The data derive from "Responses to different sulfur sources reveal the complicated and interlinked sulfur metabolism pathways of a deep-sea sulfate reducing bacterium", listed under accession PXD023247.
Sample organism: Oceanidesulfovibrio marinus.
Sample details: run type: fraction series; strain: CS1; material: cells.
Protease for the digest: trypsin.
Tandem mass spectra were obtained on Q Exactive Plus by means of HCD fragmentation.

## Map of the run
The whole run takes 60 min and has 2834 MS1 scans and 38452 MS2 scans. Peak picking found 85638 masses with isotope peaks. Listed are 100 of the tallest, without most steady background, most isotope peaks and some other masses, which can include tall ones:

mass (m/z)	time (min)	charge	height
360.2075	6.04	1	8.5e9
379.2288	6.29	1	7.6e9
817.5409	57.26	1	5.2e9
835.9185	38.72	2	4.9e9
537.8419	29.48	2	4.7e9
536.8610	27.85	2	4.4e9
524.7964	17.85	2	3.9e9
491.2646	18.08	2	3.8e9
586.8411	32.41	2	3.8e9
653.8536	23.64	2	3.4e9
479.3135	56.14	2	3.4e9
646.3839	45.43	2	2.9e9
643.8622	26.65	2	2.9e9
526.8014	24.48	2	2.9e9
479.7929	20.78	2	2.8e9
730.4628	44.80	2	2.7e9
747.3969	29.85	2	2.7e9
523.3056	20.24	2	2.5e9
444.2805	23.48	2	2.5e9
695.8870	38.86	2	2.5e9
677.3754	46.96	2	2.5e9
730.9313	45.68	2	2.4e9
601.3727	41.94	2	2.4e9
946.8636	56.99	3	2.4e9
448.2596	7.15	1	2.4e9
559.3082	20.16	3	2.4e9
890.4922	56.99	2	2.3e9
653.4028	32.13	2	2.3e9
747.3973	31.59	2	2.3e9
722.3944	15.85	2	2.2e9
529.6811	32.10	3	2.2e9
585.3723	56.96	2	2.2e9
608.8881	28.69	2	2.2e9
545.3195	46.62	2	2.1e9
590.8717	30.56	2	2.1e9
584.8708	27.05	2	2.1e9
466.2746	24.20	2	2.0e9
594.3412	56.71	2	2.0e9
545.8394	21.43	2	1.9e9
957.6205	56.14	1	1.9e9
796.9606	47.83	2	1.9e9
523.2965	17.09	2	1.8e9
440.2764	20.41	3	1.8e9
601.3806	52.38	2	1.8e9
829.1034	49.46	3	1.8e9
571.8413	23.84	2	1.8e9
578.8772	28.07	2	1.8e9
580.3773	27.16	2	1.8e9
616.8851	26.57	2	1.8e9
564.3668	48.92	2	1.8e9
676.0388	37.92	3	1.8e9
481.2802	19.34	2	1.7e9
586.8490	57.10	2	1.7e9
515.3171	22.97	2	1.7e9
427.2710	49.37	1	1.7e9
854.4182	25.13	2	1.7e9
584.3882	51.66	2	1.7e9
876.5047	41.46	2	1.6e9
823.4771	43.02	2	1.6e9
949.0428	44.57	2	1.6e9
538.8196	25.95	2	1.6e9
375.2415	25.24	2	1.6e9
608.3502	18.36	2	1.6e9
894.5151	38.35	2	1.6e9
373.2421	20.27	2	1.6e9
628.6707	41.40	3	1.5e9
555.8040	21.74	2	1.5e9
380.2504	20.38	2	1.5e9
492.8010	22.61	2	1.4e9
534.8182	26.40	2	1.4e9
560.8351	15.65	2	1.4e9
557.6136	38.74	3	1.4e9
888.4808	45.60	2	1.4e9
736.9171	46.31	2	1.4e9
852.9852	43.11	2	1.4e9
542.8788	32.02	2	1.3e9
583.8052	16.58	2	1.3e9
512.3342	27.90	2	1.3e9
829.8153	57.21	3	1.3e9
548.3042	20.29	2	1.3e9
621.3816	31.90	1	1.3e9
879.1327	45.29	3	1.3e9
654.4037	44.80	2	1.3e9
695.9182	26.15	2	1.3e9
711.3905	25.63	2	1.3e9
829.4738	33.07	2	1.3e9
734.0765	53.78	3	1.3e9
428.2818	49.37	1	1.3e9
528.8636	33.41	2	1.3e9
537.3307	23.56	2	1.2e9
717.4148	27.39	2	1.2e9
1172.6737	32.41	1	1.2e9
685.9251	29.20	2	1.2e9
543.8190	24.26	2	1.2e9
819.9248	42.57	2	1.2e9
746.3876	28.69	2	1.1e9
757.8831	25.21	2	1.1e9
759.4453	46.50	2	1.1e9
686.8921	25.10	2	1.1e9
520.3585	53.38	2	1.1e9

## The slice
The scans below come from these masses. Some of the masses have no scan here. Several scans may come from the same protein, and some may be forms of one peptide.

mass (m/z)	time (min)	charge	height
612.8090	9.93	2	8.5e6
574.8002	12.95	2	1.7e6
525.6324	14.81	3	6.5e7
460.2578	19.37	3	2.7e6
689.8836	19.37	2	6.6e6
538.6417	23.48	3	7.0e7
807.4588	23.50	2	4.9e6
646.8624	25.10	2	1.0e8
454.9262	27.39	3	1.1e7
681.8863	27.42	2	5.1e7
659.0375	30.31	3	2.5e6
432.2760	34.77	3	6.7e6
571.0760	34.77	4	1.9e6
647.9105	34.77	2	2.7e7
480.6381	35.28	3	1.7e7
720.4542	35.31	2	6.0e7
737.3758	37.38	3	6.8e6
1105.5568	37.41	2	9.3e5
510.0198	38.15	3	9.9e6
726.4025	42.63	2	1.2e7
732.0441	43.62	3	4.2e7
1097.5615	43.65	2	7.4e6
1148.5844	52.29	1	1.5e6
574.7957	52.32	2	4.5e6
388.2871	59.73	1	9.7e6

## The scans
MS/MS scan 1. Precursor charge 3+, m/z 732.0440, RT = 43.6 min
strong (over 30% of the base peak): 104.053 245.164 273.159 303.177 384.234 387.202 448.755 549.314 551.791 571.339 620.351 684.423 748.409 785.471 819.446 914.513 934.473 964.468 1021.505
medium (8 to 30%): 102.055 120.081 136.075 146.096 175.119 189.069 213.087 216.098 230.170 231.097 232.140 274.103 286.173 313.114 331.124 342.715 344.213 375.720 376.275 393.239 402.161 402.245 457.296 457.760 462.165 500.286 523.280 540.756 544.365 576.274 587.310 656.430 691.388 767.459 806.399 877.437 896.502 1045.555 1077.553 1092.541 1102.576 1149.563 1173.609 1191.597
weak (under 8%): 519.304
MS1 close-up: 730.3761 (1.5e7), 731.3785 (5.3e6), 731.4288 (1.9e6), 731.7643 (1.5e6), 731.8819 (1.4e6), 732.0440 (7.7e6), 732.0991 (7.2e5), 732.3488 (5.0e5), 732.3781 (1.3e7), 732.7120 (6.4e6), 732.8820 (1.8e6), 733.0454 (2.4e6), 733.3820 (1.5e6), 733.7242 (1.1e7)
Explained peaks: 102.055 = imm(E), 104.053 = imm(M), 120.081 = imm(F), 175.119 = y(1), 189.069 = internal MG, 213.087 = internal TE-H2O, 216.098 = internal GAS, 230.170 = whole tag, 231.097 = internal TE, 232.140 = y(2), 274.103 = internal ASD, 303.177 = y(3), 331.124 = internal GASD, 344.213 = b(1), 384.234 = y(4)-H2O, 402.245 = y(4), 457.296 = b(2), 549.314 = y(5), 571.339 = b(3), 620.351 = y(6), 656.430 = a(4), 684.423 = b(4), 691.388 = y(7), 748.409 = y(8), 767.459 = b(5)-H2O, 785.471 = b(5), 819.446 = y(9), 896.502 = b(6)-H2O, 914.513 = b(6), 934.473 = y(10), 1021.505 = y(11), 1045.555 = b(7), 1092.541 = y(12), 1102.576 = b(8), 1149.563 = y(13), 1173.609 = b(9)
Putative IDs:
1. [TMT6plex]-NINITEMGASDAGAAFVAGR (99%)
From: Aliphatic sulfonate ABC transporter substrate-binding protein (E8L03_00975, A0ABX6NAG7)

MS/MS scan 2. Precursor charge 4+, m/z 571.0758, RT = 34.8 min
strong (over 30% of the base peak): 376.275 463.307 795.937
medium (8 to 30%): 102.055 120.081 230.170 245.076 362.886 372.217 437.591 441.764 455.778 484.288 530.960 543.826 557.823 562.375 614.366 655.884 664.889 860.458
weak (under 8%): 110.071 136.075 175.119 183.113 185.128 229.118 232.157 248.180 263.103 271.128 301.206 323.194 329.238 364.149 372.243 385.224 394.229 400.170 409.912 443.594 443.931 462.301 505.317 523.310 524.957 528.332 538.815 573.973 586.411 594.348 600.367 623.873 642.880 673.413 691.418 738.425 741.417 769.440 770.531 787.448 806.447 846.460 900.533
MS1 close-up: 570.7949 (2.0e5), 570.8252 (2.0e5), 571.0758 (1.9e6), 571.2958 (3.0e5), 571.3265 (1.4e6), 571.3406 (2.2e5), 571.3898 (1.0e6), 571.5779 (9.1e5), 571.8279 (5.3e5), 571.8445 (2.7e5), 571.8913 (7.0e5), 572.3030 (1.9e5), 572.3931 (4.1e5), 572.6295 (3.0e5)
Explained peaks: 102.055 = imm(E), 110.071 = imm(H), 120.081 = imm(F), 229.118 = internal EV, 230.170 = whole tag, 232.157 = y(2) 2+, 245.076 = internal DE, 263.103 = internal FD, 323.194 = b(5) 3+, 364.149 = internal TFD, 372.217 = b(6) 3+, 376.275 = y(1), 409.912 = b(7) 3+, 443.594 = b(8) 3+, 443.931 = b(8) 3+ M+1, 455.778 = b(4) 2+, 463.307 = y(2), 484.288 = b(5) 2+, 530.960 = b(10) 3+, 557.823 = b(6) 2+, 562.375 = y(3), 573.973 = b(11) 3+, 614.366 = b(7) 2+, 655.884 = b(8)-H2O 2+, 664.889 = b(8) 2+, 673.413 = y(4)-H2O, 691.418 = y(4), 738.425 = b(9) 2+, 795.937 = b(10) 2+, 806.447 = y(5), 860.458 = b(11) 2+
Putative IDs:
1. [TMT6plex]-GK[TMT6plex]EHGFLTFDEVSK[TMT6plex] (99%)
From: RNA polymerase sigma factor SigA (sigA, A0A6P1ZME2)

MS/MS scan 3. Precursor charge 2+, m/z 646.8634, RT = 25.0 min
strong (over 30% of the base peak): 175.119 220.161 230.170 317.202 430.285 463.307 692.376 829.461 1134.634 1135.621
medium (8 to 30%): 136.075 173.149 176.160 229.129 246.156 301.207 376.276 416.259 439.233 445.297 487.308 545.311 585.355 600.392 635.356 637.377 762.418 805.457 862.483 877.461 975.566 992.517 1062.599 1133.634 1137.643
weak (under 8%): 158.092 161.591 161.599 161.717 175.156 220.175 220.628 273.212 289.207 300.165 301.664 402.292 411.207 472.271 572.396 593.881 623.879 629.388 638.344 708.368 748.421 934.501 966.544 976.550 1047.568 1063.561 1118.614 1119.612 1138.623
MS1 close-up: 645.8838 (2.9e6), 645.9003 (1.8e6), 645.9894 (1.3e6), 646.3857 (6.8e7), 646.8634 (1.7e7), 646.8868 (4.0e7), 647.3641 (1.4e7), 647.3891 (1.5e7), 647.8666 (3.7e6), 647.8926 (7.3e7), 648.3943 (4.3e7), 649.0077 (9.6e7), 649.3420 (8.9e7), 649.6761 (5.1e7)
Explained peaks: 136.075 = imm(Y), 158.092 = y(1)-NH3, 175.119 = y(1), 229.129 = y(2)-NH3, 230.170 = whole tag, 246.156 = y(2), 273.212 = a(1), 300.165 = y(3)-NH3, 301.207 = b(1), 416.259 = y(4), 472.271 = b(3), 545.311 = y(5), 585.355 = b(4), 638.344 = prec-NH3 2+, 708.368 = y(6), 748.421 = b(5), 877.461 = b(6), 992.517 = y(9), 1047.568 = b(8), 1118.614 = b(9), 1119.612 = b(9) M+1
Putative IDs:
1. [TMT6plex]-AGNIYEVAAR (99%)
From: Aliphatic sulfonate ABC transporter substrate-binding protein (E8L03_00975, A0ABX6NAG7)

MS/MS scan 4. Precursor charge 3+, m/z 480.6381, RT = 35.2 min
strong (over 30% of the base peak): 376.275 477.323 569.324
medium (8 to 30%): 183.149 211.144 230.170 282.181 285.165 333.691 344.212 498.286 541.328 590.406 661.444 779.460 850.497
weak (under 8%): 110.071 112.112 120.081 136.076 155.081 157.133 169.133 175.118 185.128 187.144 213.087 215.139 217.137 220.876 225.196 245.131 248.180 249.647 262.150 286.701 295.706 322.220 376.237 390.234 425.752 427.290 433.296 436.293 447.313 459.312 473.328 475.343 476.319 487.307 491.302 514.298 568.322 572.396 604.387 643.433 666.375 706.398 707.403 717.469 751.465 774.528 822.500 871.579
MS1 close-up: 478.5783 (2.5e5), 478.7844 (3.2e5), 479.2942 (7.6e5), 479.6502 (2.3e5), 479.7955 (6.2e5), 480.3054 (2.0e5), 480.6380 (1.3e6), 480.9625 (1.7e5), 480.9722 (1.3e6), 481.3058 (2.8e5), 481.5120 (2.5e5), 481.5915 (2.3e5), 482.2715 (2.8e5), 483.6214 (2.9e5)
Explained peaks: 155.081 = internal PG, 157.133 = internal LA-CO, 183.149 = internal PL-CO, 185.128 = internal LA, 187.144 = internal LT-CO, 211.144 = internal PL, 215.139 = internal LT, 230.170 = whole tag, 282.181 = internal APL, 286.701 = y(3)-H2O 2+, 295.706 = y(3) 2+, 322.220 = y(4)-H2O 2+, 344.212 = b(1), 376.275 = y(1), 427.290 = y(6)-H2O 2+, 436.293 = y(6) 2+, 459.312 = y(2)-H2O, 477.323 = y(2), 498.286 = b(3), 541.328 = a(4), 569.324 = b(4), 572.396 = y(3)-H2O, 590.406 = y(3), 643.433 = y(4)-H2O, 661.444 = y(4), 666.375 = b(5), 751.465 = a(6), 774.528 = y(5), 779.460 = b(6), 822.500 = a(7), 850.497 = b(7), 871.579 = y(6)
Putative IDs:
1. [TMT6plex]-NPGAPLALTK[TMT6plex] (99%)
From: Aliphatic sulfonate ABC transporter substrate-binding protein (E8L03_00975, A0ABX6NAG7)

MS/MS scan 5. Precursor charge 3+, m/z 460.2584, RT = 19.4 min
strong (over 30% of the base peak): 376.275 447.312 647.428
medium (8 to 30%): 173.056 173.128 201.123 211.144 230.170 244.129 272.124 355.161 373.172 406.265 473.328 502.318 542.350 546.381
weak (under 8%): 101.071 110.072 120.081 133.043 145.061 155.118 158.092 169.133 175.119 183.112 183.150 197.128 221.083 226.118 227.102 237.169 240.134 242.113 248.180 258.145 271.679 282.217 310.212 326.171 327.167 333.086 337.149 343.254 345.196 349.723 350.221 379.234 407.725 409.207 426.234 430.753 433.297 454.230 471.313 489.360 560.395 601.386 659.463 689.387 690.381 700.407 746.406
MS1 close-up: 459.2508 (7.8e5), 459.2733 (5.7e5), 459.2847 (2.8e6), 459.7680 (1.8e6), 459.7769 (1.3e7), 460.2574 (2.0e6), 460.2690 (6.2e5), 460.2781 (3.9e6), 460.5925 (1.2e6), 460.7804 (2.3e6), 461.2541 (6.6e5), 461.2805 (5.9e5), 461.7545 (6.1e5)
Explained peaks: 101.071 = imm(Q), 133.043 = imm(C(cam)), 230.170 = whole tag, 237.169 = y(2) 2+, 343.254 = b(1), 376.275 = y(1), 471.313 = b(2), 473.328 = y(2), 542.350 = b(3), 689.387 = b(4), 690.381 = y(4), 746.406 = b(5)
Putative IDs:
1. [TMT6plex]-LQAM[Oxidation]GC[Carbamidomethyl]PK[TMT6plex] (99%)
From: GNAT family acetyltransferase (DQK91_11865, A0A6M4X4V8)

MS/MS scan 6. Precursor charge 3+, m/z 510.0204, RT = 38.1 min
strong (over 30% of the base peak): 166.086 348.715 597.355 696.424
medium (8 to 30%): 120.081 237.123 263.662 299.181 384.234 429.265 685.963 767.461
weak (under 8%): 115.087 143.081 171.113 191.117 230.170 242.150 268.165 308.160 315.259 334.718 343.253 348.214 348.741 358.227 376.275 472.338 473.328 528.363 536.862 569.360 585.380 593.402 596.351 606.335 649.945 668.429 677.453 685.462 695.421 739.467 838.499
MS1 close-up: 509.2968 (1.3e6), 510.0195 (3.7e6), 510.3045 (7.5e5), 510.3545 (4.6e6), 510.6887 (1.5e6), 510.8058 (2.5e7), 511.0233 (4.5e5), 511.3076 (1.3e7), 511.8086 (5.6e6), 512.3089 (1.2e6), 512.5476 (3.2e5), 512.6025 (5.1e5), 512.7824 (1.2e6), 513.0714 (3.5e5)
Explained peaks: 230.170 = whole tag, 315.259 = a(1), 343.253 = b(1), 376.275 = y(1), 472.338 = y(4) 2+, 473.328 = y(2), 528.363 = b(5) 2+, 536.862 = y(5) 2+, 585.380 = b(3), 593.402 = y(6) 2+
Putative IDs:
1. [TMT6plex]-LLEIK[TMT6plex]PK[TMT6plex] (90%)
From: PEGA domain-containing protein (DQK91_11825, A0A6P1ZGF2)

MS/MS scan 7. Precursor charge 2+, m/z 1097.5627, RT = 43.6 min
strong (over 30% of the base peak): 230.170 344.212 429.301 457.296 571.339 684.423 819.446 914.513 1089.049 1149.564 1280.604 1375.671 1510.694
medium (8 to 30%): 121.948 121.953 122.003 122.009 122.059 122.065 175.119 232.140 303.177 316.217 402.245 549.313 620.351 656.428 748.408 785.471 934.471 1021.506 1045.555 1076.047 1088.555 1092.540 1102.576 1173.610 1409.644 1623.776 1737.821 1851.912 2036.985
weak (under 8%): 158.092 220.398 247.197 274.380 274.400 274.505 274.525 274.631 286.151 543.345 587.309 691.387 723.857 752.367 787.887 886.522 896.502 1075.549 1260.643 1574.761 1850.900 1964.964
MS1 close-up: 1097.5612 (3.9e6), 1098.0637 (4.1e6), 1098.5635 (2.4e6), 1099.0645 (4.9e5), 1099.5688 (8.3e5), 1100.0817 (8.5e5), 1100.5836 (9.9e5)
The same neutral mass as scan 1, in a different charge state and at about the same time. Recurring here: scan 1's y(6), y(7), y(8), y(9), y(10), y(11), y(12) and y(13).
Explained peaks: 158.092 = y(1)-NH3, 175.119 = y(1), 230.170 = whole tag, 232.140 = y(2), 286.151 = y(3)-NH3, 303.177 = y(3), 316.217 = a(1), 344.212 = b(1), 402.245 = y(4), 429.301 = a(2), 457.296 = b(2), 543.345 = a(3), 549.313 = y(5), 571.339 = b(3), 620.351 = y(6), 656.428 = a(4), 684.423 = b(4), 691.387 = y(7), 748.408 = y(8), 785.471 = b(5), 819.446 = y(9), 886.522 = a(6), 896.502 = b(6)-H2O, 914.513 = b(6), 934.471 = y(10), 1021.506 = y(11), 1045.555 = b(7), 1088.555 = prec-H2O 2+, 1089.049 = prec-NH3 2+, 1092.540 = y(12), 1102.576 = b(8), 1149.564 = y(13), 1173.610 = b(9), 1260.643 = b(10), 1280.604 = y(14), 1375.671 = b(11), 1409.644 = y(15), 1510.694 = y(16), 1574.761 = b(14), 1623.776 = y(17), 1737.821 = y(18), 1850.900 = y(19), 1851.912 = y(19) M+1
Putative IDs:
1. [TMT6plex]-NINITEMGASDAGAAFVAGR (99%)
From: Aliphatic sulfonate ABC transporter substrate-binding protein (E8L03_00975, A0ABX6NAG7)

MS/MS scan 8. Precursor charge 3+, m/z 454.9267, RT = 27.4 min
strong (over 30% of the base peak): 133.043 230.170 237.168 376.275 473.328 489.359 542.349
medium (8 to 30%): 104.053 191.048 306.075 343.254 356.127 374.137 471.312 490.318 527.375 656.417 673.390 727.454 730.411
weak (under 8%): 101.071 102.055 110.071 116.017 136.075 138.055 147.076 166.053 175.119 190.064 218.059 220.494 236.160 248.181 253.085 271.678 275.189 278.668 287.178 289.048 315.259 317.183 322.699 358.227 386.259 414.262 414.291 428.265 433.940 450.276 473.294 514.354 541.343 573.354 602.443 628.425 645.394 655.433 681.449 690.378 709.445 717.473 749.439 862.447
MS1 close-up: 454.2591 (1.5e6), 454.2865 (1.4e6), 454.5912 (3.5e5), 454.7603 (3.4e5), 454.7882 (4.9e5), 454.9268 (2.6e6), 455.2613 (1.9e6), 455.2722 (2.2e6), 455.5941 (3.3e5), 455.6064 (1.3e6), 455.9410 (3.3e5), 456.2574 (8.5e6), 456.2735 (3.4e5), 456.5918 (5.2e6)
Relative to scan 5, the neutral mass is about 16.00 Da lighter. Recurring here: scan 5's b(1), b(2), b(3), y(1), y(2), y(2) 2+ and y(4). Shifted by that mass: that scan's b(4) to 673.390, b(5) to 730.411.
Explained peaks: 101.071 = imm(Q), 104.053 = imm(M), 133.043 = imm(C(cam)), 190.064 = internal GC[Carbamidomethyl]-CO, 218.059 = internal GC[Carbamidomethyl], 230.170 = whole tag, 237.168 = y(2) 2+, 315.259 = a(1), 317.183 = y(3) 2+, 343.254 = b(1), 376.275 = y(1), 471.312 = b(2), 473.328 = y(2), 514.354 = a(3), 542.349 = b(3), 645.394 = a(4), 673.390 = b(4), 690.378 = y(4), 730.411 = b(5)
Putative IDs:
1. [TMT6plex]-LQAMGC[Carbamidomethyl]PK[TMT6plex] (99%)
From: GNAT family acetyltransferase (DQK91_11865, A0A6M4X4V8)

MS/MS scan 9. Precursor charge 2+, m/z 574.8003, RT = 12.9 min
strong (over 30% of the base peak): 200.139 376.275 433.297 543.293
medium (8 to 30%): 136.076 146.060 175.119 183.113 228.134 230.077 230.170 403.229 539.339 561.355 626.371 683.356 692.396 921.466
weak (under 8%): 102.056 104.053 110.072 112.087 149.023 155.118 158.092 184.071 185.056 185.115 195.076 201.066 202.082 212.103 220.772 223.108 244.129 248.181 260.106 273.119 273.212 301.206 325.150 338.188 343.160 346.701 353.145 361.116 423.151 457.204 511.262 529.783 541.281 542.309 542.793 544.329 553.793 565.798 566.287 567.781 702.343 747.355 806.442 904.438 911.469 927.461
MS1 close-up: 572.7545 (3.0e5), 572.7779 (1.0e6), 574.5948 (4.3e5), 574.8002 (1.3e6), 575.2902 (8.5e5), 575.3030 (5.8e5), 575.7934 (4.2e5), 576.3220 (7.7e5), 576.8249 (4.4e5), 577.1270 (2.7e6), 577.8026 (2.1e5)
Explained peaks: no assignments
Putative IDs: no peptide assigned

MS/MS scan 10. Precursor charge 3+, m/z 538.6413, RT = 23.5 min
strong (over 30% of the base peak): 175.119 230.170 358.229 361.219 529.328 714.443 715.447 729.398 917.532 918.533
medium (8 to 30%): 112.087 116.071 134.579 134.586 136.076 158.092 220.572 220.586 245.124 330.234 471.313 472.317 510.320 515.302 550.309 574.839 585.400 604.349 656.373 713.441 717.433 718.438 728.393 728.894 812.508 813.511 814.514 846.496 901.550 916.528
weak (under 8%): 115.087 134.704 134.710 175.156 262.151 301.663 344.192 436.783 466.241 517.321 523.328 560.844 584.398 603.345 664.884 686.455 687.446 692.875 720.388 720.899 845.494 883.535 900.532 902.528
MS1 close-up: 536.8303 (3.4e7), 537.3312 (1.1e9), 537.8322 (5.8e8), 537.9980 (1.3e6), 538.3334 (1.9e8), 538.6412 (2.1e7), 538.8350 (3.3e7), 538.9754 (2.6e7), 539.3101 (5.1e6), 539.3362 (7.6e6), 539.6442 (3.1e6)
Explained peaks: 112.087 = imm(R-NH3), 136.076 = imm(Y), 158.092 = y(1)-NH3, 175.119 = y(1), 230.170 = whole tag, 436.783 = b(4) 2+, 466.241 = y(3), 510.320 = b(5) 2+, 515.302 = b(3), 550.309 = y(6) 2+, 574.839 = b(6) 2+, 656.373 = b(7) 2+
Putative IDs:
1. [TMT6plex]-AVDK[TMT6plex]FEYQR (99%)
From: RNA polymerase sigma factor SigA (sigA, A0A6P1ZME2)
Looks chimeric with: [TMT6plex]-QIIEVSR/2 at m/z 537.33, with 262.151 = y(2), 361.219 = y(3), 471.313 = b(2), 584.398 = b(3), 603.345 = y(5), 713.441 = b(4), 812.508 = b(5)

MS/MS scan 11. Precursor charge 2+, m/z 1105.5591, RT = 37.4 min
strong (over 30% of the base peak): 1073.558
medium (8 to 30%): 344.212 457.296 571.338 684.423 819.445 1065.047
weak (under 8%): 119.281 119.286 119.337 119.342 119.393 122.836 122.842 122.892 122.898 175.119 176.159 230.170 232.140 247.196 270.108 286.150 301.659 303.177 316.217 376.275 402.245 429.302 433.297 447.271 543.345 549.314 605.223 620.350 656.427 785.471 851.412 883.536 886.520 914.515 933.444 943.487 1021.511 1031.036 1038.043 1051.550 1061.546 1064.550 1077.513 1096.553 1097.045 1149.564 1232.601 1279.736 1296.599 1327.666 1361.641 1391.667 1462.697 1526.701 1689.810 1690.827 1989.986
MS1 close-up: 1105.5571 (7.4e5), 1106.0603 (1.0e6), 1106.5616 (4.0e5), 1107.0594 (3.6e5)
Compared with scan 7, the neutral mass is about 15.99 Da heavier. The peaks in common include scan 7's y(2), y(3), y(4), y(5), y(6), y(9), y(11) and y(13). Shifted by that mass: scan 7's b(7) to 1061.546, b(11) to 1391.667, y(14) to 1296.599, y(16) to 1526.701.
Explained peaks: 175.119 = y(1), 230.170 = whole tag, 232.140 = y(2), 286.150 = y(3)-NH3, 303.177 = y(3), 316.217 = a(1), 344.212 = b(1), 402.245 = y(4), 429.302 = a(2), 457.296 = b(2), 543.345 = a(3), 549.314 = y(5), 571.338 = b(3), 620.350 = y(6), 656.427 = a(4), 684.423 = b(4), 785.471 = b(5), 819.445 = y(9), 886.520 = a(6), 914.515 = b(6), 1021.511 = y(11), 1061.546 = b(7), 1073.558 = prec-CH4SO 2+, 1096.553 = prec-H2O 2+, 1097.045 = prec-NH3 2+, 1149.564 = y(13), 1232.601 = y(14)-CH4SO, 1296.599 = y(14), 1327.666 = b(11)-CH4SO, 1361.641 = y(15)-CH4SO, 1391.667 = b(11), 1462.697 = b(12), 1526.701 = y(16), 1689.810 = y(18)-CH4SO, 1690.827 = y(18)-CH4SO M+1
Putative IDs:
1. [TMT6plex]-NINITEM[Oxidation]GASDAGAAFVAGR (99%)
From: Aliphatic sulfonate ABC transporter substrate-binding protein (E8L03_00975, A0ABX6NAG7)

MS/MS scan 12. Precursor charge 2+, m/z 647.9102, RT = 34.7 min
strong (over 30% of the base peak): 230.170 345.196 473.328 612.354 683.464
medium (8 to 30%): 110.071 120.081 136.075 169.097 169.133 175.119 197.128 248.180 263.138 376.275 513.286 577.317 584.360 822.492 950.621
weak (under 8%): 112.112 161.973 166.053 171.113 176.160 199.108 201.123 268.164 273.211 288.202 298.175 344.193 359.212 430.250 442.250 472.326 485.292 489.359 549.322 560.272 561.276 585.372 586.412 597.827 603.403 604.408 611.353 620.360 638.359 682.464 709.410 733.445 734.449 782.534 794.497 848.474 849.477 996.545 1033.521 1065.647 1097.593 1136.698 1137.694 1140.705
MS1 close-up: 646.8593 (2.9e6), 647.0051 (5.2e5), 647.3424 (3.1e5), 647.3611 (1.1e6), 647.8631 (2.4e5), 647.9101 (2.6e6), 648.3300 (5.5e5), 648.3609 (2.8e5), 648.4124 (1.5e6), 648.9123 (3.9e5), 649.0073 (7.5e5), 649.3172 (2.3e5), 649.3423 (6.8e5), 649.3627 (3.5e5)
Explained peaks: 169.097 = internal PA, 169.133 = internal VP-CO, 171.113 = internal AV, 197.128 = internal VP, 230.170 = whole tag, 268.164 = internal PAV, 345.196 = b(1), 376.275 = y(1), 442.250 = b(2), 473.328 = y(2), 485.292 = a(3), 513.286 = b(3), 584.360 = a(4), 586.412 = y(3), 612.354 = b(4), 683.464 = y(4), 709.410 = b(5), 782.534 = y(5), 794.497 = a(6), 822.492 = b(6), 950.621 = y(7)
Putative IDs:
1. [TMT6plex]-DPAVPLPK[TMT6plex] (99%)
From: PEGA domain-containing protein (DQK91_11825, A0A6P1ZGF2)

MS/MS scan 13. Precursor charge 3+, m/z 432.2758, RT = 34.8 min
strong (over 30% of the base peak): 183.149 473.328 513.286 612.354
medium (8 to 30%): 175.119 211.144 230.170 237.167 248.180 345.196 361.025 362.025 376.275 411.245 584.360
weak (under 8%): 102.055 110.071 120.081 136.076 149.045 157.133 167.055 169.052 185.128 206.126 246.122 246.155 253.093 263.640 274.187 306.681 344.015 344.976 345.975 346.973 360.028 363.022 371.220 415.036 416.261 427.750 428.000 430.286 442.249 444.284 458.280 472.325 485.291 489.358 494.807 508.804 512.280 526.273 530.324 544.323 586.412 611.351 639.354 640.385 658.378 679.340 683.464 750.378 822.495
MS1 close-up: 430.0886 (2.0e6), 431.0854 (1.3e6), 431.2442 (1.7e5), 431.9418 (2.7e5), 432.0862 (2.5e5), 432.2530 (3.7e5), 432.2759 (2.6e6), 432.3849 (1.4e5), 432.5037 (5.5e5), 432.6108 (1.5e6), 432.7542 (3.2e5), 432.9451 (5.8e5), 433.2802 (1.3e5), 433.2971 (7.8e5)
Same neutral mass as scan 12, at another charge and at about the same time. Recurring here: scan 12's b(2), b(3), b(4), b(6), y(1), y(2), y(3) and y(4).
Explained peaks: 183.149 = internal PL-CO, 211.144 = internal PL, 230.170 = whole tag, 237.167 = y(2) 2+, 345.196 = b(1), 376.275 = y(1), 442.249 = b(2), 473.328 = y(2), 485.291 = a(3), 513.286 = b(3), 584.360 = a(4), 586.412 = y(3), 612.354 = b(4), 683.464 = y(4), 822.495 = b(6)
Putative IDs:
1. [TMT6plex]-DPAVPLPK[TMT6plex] (99%)
From: PEGA domain-containing protein (DQK91_11825, A0A6P1ZGF2)

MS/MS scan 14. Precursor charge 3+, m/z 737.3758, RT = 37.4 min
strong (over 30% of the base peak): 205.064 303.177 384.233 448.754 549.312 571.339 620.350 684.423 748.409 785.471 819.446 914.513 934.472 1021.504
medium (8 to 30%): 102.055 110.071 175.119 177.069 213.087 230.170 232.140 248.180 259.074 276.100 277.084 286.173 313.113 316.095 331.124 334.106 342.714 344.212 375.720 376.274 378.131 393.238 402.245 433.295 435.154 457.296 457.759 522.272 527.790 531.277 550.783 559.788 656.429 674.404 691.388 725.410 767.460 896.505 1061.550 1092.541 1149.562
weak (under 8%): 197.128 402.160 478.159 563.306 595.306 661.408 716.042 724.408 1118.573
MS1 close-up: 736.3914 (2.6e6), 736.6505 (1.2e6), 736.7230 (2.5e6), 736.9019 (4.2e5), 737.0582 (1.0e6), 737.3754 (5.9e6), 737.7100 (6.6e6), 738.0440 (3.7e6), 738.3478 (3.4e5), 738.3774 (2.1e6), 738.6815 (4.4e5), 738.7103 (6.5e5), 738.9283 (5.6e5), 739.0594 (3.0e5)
Same neutral mass as scan 11, at another charge and at about the same time. Shared peaks include that scan's y(2), y(3), y(4), y(5), y(6), y(9), y(11) and y(13).
Explained peaks: 102.055 = imm(E), 175.119 = y(1), 177.069 = internal M[Oxidation]G-CO, 205.064 = internal M[Oxidation]G, 230.170 = whole tag, 232.140 = y(2), 259.074 = internal EM[Oxidation]-H2O, 276.100 = internal M[Oxidation]GA, 277.084 = internal EM[Oxidation], 303.177 = y(3), 316.095 = internal EM[Oxidation]G-H2O, 331.124 = internal GASD, 334.106 = internal EM[Oxidation]G, 344.212 = b(1), 378.131 = internal TEM[Oxidation], 384.233 = y(4)-H2O, 402.245 = y(4), 435.154 = internal TEM[Oxidation]G, 457.296 = b(2), 549.312 = y(5), 571.339 = b(3), 620.350 = y(6), 656.429 = a(4), 684.423 = b(4), 691.388 = y(7), 716.042 = prec-CH4SO 3+, 748.409 = y(8), 767.460 = b(5)-H2O, 785.471 = b(5), 819.446 = y(9), 896.505 = b(6)-H2O, 914.513 = b(6), 934.472 = y(10), 1021.504 = y(11), 1061.550 = b(7), 1092.541 = y(12), 1118.573 = b(8), 1149.562 = y(13)
Putative IDs:
1. [TMT6plex]-NINITEM[Oxidation]GASDAGAAFVAGR (99%)
From: Aliphatic sulfonate ABC transporter substrate-binding protein (E8L03_00975, A0ABX6NAG7)

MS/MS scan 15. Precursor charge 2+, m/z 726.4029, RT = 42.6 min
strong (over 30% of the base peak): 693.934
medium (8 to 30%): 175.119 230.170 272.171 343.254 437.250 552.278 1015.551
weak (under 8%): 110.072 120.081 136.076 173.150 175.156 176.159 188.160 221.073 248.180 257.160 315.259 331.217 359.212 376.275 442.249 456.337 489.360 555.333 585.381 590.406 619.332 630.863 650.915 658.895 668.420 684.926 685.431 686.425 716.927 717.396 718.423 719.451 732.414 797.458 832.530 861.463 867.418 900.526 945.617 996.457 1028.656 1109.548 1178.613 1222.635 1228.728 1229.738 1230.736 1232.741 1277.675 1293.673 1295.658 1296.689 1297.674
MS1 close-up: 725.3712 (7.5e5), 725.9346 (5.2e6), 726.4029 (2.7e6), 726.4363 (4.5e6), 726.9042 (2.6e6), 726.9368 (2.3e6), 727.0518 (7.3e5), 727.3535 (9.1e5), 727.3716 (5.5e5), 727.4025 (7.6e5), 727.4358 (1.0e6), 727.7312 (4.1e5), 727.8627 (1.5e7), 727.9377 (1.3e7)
Explained peaks: 136.076 = imm(Y), 175.119 = y(1), 230.170 = whole tag, 257.160 = y(2)-NH3, 315.259 = a(1), 343.254 = b(1), 437.250 = y(3), 456.337 = b(2), 552.278 = y(4), 585.381 = b(3), 668.420 = b(4)-H2O, 686.425 = b(4), 717.396 = prec-H2O 2+, 867.418 = y(7), 900.526 = b(6), 996.457 = y(8), 1015.551 = b(7), 1109.548 = y(9), 1178.613 = b(8), 1277.675 = b(9)
Putative IDs:
1. [TMT6plex]-IIETVDDYVR (99%)
From: RNA polymerase sigma factor SigA (sigA, A0A6P1ZME2)

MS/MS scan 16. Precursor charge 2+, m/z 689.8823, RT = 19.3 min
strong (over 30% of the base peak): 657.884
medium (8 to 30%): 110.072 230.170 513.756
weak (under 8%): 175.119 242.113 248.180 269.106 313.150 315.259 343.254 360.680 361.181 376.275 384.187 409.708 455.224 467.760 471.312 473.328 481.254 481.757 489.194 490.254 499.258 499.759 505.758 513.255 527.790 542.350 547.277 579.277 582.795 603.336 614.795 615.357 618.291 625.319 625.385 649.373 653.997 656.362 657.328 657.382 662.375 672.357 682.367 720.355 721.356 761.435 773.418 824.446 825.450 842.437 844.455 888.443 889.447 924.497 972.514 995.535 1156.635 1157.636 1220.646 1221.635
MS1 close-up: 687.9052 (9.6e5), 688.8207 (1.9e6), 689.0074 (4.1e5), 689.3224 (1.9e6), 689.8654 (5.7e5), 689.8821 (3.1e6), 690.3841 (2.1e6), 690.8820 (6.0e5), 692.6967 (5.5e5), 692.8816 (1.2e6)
Same neutral mass as scan 5, in a different charge state and at about the same time. Recurring here: that scan's b(1), b(2), b(3), y(1) and y(2).
Explained peaks: 230.170 = whole tag, 315.259 = a(1), 343.254 = b(1), 376.275 = y(1), 471.312 = b(2), 473.328 = y(2), 542.350 = b(3), 625.385 = b(4)-CH4SO, 657.884 = prec-CH4SO 2+, 672.357 = b(4)-NH3, 773.418 = y(5)-CH4SO, 842.437 = b(6)-CH4SO, 844.455 = y(6)-CH4SO, 972.514 = y(7)-CH4SO
Putative IDs:
1. [TMT6plex]-LQAM[Oxidation]GC[Carbamidomethyl]PK[TMT6plex] (90%)
From: GNAT family acetyltransferase (DQK91_11865, A0A6M4X4V8)

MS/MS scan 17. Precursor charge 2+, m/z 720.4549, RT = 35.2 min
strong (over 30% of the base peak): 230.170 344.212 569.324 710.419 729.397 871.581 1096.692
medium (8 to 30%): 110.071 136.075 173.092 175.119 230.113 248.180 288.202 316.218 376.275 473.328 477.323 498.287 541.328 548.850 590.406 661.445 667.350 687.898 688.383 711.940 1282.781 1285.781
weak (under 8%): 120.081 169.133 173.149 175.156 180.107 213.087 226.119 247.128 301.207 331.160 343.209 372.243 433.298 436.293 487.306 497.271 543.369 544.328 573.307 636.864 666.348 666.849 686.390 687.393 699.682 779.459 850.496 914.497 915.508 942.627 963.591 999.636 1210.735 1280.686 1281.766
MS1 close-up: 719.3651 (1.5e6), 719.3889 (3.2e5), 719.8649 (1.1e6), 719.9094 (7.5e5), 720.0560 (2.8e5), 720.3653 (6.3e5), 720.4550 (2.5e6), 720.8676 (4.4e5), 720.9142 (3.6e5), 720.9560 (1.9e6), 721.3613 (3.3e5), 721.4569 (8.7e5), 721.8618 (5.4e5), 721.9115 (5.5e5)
The same neutral mass as scan 4, in a different charge state and at about the same time. Recurring here: scan 4's b(6), b(7), y(1), y(2), y(3), y(4), y(6) and y(6) 2+.
Explained peaks: 226.119 = internal PGA, 230.170 = whole tag, 316.218 = a(1), 344.212 = b(1), 376.275 = y(1), 436.293 = y(6) 2+, 477.323 = y(2), 498.287 = b(3), 541.328 = a(4), 548.850 = y(9) 2+, 569.324 = b(4), 590.406 = y(3), 661.445 = y(4), 711.940 = prec-NH3 2+, 779.459 = b(6), 850.496 = b(7), 871.581 = y(6), 999.636 = y(8), 1096.692 = y(9)
Putative IDs:
1. [TMT6plex]-NPGAPLALTK[TMT6plex] (99%)
From: Aliphatic sulfonate ABC transporter substrate-binding protein (E8L03_00975, A0ABX6NAG7)

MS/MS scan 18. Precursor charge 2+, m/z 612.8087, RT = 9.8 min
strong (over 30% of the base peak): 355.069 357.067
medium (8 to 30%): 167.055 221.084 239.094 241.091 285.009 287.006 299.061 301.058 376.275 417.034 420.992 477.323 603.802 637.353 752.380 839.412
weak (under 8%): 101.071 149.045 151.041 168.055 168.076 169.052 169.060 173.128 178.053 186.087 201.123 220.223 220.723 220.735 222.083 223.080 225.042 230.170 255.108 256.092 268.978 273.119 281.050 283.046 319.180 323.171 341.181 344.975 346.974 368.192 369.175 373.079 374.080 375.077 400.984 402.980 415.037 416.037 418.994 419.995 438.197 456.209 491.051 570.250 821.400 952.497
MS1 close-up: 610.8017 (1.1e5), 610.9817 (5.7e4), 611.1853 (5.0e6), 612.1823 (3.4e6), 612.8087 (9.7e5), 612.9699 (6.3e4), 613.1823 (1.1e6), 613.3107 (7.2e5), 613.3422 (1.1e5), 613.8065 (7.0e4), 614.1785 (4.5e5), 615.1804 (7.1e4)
Explained peaks: 101.071 = a(1), 168.076 = b(2)-H2O, 169.060 = b(2)-NH3, 186.087 = b(2), 230.170 = whole tag, 255.108 = b(3)-H2O, 256.092 = b(3)-NH3, 273.119 = b(3), 368.192 = b(4)-H2O, 369.175 = b(4)-NH3, 376.275 = y(1), 456.209 = b(5)-NH3, 477.323 = y(2), 570.250 = b(6)-H2O, 603.802 = prec-H2O 2+, 637.353 = y(3), 752.380 = y(4), 821.400 = y(5)-H2O, 839.412 = y(5), 952.497 = y(6)
Putative IDs:
1. QGSLSDC[Carbamidomethyl]TK[TMT6plex] (99%)
From: Nitroreductase family protein (E8L03_16535, A0ABX6NIN8)

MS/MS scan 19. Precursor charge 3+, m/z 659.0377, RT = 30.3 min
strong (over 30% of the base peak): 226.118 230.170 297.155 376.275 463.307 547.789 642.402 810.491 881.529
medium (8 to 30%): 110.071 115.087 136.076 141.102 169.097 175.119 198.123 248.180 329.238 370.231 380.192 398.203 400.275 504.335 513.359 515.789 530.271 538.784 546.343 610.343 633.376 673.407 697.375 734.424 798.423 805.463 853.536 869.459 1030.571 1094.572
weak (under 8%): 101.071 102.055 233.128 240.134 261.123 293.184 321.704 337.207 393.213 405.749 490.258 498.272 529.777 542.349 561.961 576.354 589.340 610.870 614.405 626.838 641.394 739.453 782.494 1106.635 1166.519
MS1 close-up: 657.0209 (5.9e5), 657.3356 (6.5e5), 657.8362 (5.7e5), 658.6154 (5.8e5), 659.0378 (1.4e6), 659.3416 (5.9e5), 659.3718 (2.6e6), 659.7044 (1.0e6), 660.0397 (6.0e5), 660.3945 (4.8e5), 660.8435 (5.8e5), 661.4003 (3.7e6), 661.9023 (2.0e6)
Explained peaks: 101.071 = imm(Q), 102.055 = imm(E), 141.102 = internal PA-CO, 169.097 = internal PA, 198.123 = internal PQ-CO, 226.118 = internal PQ, 230.170 = whole tag, 240.134 = internal PAA, 297.155 = internal APQ, 329.238 = b(1), 376.275 = y(1), 398.203 = internal PQAT, 400.275 = b(2), 463.307 = y(2), 490.258 = y(7)-H2O 2+, 513.359 = b(3), 515.789 = y(8)-CH4SO 2+, 538.784 = y(8)-H2O 2+, 546.343 = y(3)-CH4SO, 547.789 = y(8) 2+, 610.343 = y(3), 614.405 = a(4), 633.376 = y(4)-CH4SO, 642.402 = b(4), 697.375 = y(4), 734.424 = y(5)-CH4SO, 739.453 = b(5), 782.494 = a(6), 798.423 = y(5), 805.463 = y(6)-CH4SO, 810.491 = b(6), 853.536 = a(7), 869.459 = y(6), 881.529 = b(7), 1030.571 = y(8)-CH4SO, 1094.572 = y(8), 1106.635 = b(9)
Putative IDs:
1. [TMT6plex]-VALEPAAPQATSM[Oxidation]SK[TMT6plex] (99%)
From: PEGA domain-containing protein (DQK91_11825, A0A6P1ZGF2)

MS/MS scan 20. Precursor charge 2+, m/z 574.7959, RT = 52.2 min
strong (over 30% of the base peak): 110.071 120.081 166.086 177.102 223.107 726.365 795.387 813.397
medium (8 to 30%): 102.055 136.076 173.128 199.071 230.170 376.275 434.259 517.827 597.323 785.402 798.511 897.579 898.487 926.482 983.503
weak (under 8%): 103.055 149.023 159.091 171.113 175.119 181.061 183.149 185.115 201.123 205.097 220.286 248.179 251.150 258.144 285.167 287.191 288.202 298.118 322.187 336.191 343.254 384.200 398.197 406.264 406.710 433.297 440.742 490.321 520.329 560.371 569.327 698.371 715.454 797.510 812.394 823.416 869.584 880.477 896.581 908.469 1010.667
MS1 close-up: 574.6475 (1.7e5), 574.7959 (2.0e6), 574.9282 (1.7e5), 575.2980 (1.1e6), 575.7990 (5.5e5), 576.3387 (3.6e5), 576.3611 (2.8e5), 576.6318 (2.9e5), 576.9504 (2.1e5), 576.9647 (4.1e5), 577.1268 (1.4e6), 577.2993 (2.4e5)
Explained peaks: 102.055 = imm(E), 120.081 = imm(F), 136.076 = imm(Y), 166.086 = y(1), 171.113 = internal LG, 173.128 = internal SL-CO, 201.123 = internal SL, 205.097 = y(2)-H2O, 223.107 = y(2), 230.170 = whole tag, 258.144 = internal SLG, 287.191 = b(1), 336.191 = y(3), 406.264 = a(2), 434.259 = b(2), 569.327 = a(3), 597.323 = b(3), 698.371 = a(4), 726.365 = b(4), 785.402 = a(5), 795.387 = b(5)-H2O, 813.397 = b(5), 898.487 = a(6), 908.469 = b(6)-H2O, 926.482 = b(6), 983.503 = b(7)
Putative IDs:
1. [TMT6plex]-GFYESLGF (99%)
From: GNAT family acetyltransferase (DQK91_11865, A0A6M4X4V8)

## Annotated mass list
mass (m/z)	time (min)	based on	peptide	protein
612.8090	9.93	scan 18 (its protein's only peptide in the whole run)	QGSLSDC[Carbamidomethyl]TK[TMT6plex]	Nitroreductase family protein (A0ABX6NIN8) (rests on one peptide)
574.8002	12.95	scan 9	unassigned	-
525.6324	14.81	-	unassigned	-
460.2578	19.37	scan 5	[TMT6plex]-LQAM[Oxidation]GC[Carbamidomethyl]PK[TMT6plex]	GNAT family acetyltransferase (A0A6M4X4V8)
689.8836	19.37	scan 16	[TMT6plex]-LQAM[Oxidation]GC[Carbamidomethyl]PK[TMT6plex]	GNAT family acetyltransferase (A0A6M4X4V8)
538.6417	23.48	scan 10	[TMT6plex]-AVDK[TMT6plex]FEYQR	sigA
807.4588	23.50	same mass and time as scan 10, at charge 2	[TMT6plex]-AVDK[TMT6plex]FEYQR	sigA
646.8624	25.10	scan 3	[TMT6plex]-AGNIYEVAAR	Aliphatic sulfonate ABC transporter substrate-binding protein (A0ABX6NAG7)
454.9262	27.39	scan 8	[TMT6plex]-LQAMGC[Carbamidomethyl]PK[TMT6plex]	GNAT family acetyltransferase (A0A6M4X4V8)
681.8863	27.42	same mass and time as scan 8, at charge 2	[TMT6plex]-LQAMGC[Carbamidomethyl]PK[TMT6plex]	GNAT family acetyltransferase (A0A6M4X4V8)
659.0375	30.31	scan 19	[TMT6plex]-VALEPAAPQATSM[Oxidation]SK[TMT6plex]	PEGA domain-containing protein (A0A6P1ZGF2)
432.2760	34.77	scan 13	[TMT6plex]-DPAVPLPK[TMT6plex]	PEGA domain-containing protein (A0A6P1ZGF2)
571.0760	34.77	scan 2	[TMT6plex]-GK[TMT6plex]EHGFLTFDEVSK[TMT6plex]	sigA
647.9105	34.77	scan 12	[TMT6plex]-DPAVPLPK[TMT6plex]	PEGA domain-containing protein (A0A6P1ZGF2)
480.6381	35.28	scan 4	[TMT6plex]-NPGAPLALTK[TMT6plex]	Aliphatic sulfonate ABC transporter substrate-binding protein (A0ABX6NAG7)
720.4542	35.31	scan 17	[TMT6plex]-NPGAPLALTK[TMT6plex]	Aliphatic sulfonate ABC transporter substrate-binding protein (A0ABX6NAG7)
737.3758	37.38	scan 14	[TMT6plex]-NINITEM[Oxidation]GASDAGAAFVAGR	Aliphatic sulfonate ABC transporter substrate-binding protein (A0ABX6NAG7)
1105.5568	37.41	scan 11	[TMT6plex]-NINITEM[Oxidation]GASDAGAAFVAGR	Aliphatic sulfonate ABC transporter substrate-binding protein (A0ABX6NAG7)
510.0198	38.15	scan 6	[TMT6plex]-LLEIK[TMT6plex]PK[TMT6plex]	PEGA domain-containing protein (A0A6P1ZGF2)
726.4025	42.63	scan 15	[TMT6plex]-IIETVDDYVR	sigA
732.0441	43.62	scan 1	[TMT6plex]-NINITEMGASDAGAAFVAGR	Aliphatic sulfonate ABC transporter substrate-binding protein (A0ABX6NAG7)
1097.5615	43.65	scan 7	[TMT6plex]-NINITEMGASDAGAAFVAGR	Aliphatic sulfonate ABC transporter substrate-binding protein (A0ABX6NAG7)
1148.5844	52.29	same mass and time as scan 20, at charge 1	[TMT6plex]-GFYESLGF	GNAT family acetyltransferase (A0A6M4X4V8)
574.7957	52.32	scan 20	[TMT6plex]-GFYESLGF	GNAT family acetyltransferase (A0A6M4X4V8)
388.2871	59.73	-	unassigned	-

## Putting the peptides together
- Scans 1, 3, 4, 7, 11, 14 and 17: 3 peptides of Aliphatic sulfonate ABC transporter substrate-binding protein (E8L03_00975, A0ABX6NAG7). These scans cover residues 159-178, 225-234 and 289-298 of its 329 residues.
- Scans 2, 10 and 15: 3 peptides of RNA polymerase sigma factor SigA (sigA, A0A6P1ZME2). These scans cover residues 18-31, 246-255 and 391-399 of its 589 residues.
- Scans 5, 8, 16 and 20: 2 peptides of GNAT family acetyltransferase (DQK91_11865, A0A6M4X4V8). These scans cover residues 107-114 and 128-135 of its 149 residues.
- Scans 6, 12, 13 and 19: 3 peptides of PEGA domain-containing protein (DQK91_11825, A0A6P1ZGF2). These scans cover residues 60-66, 111-118 and 448-462 of its 584 residues.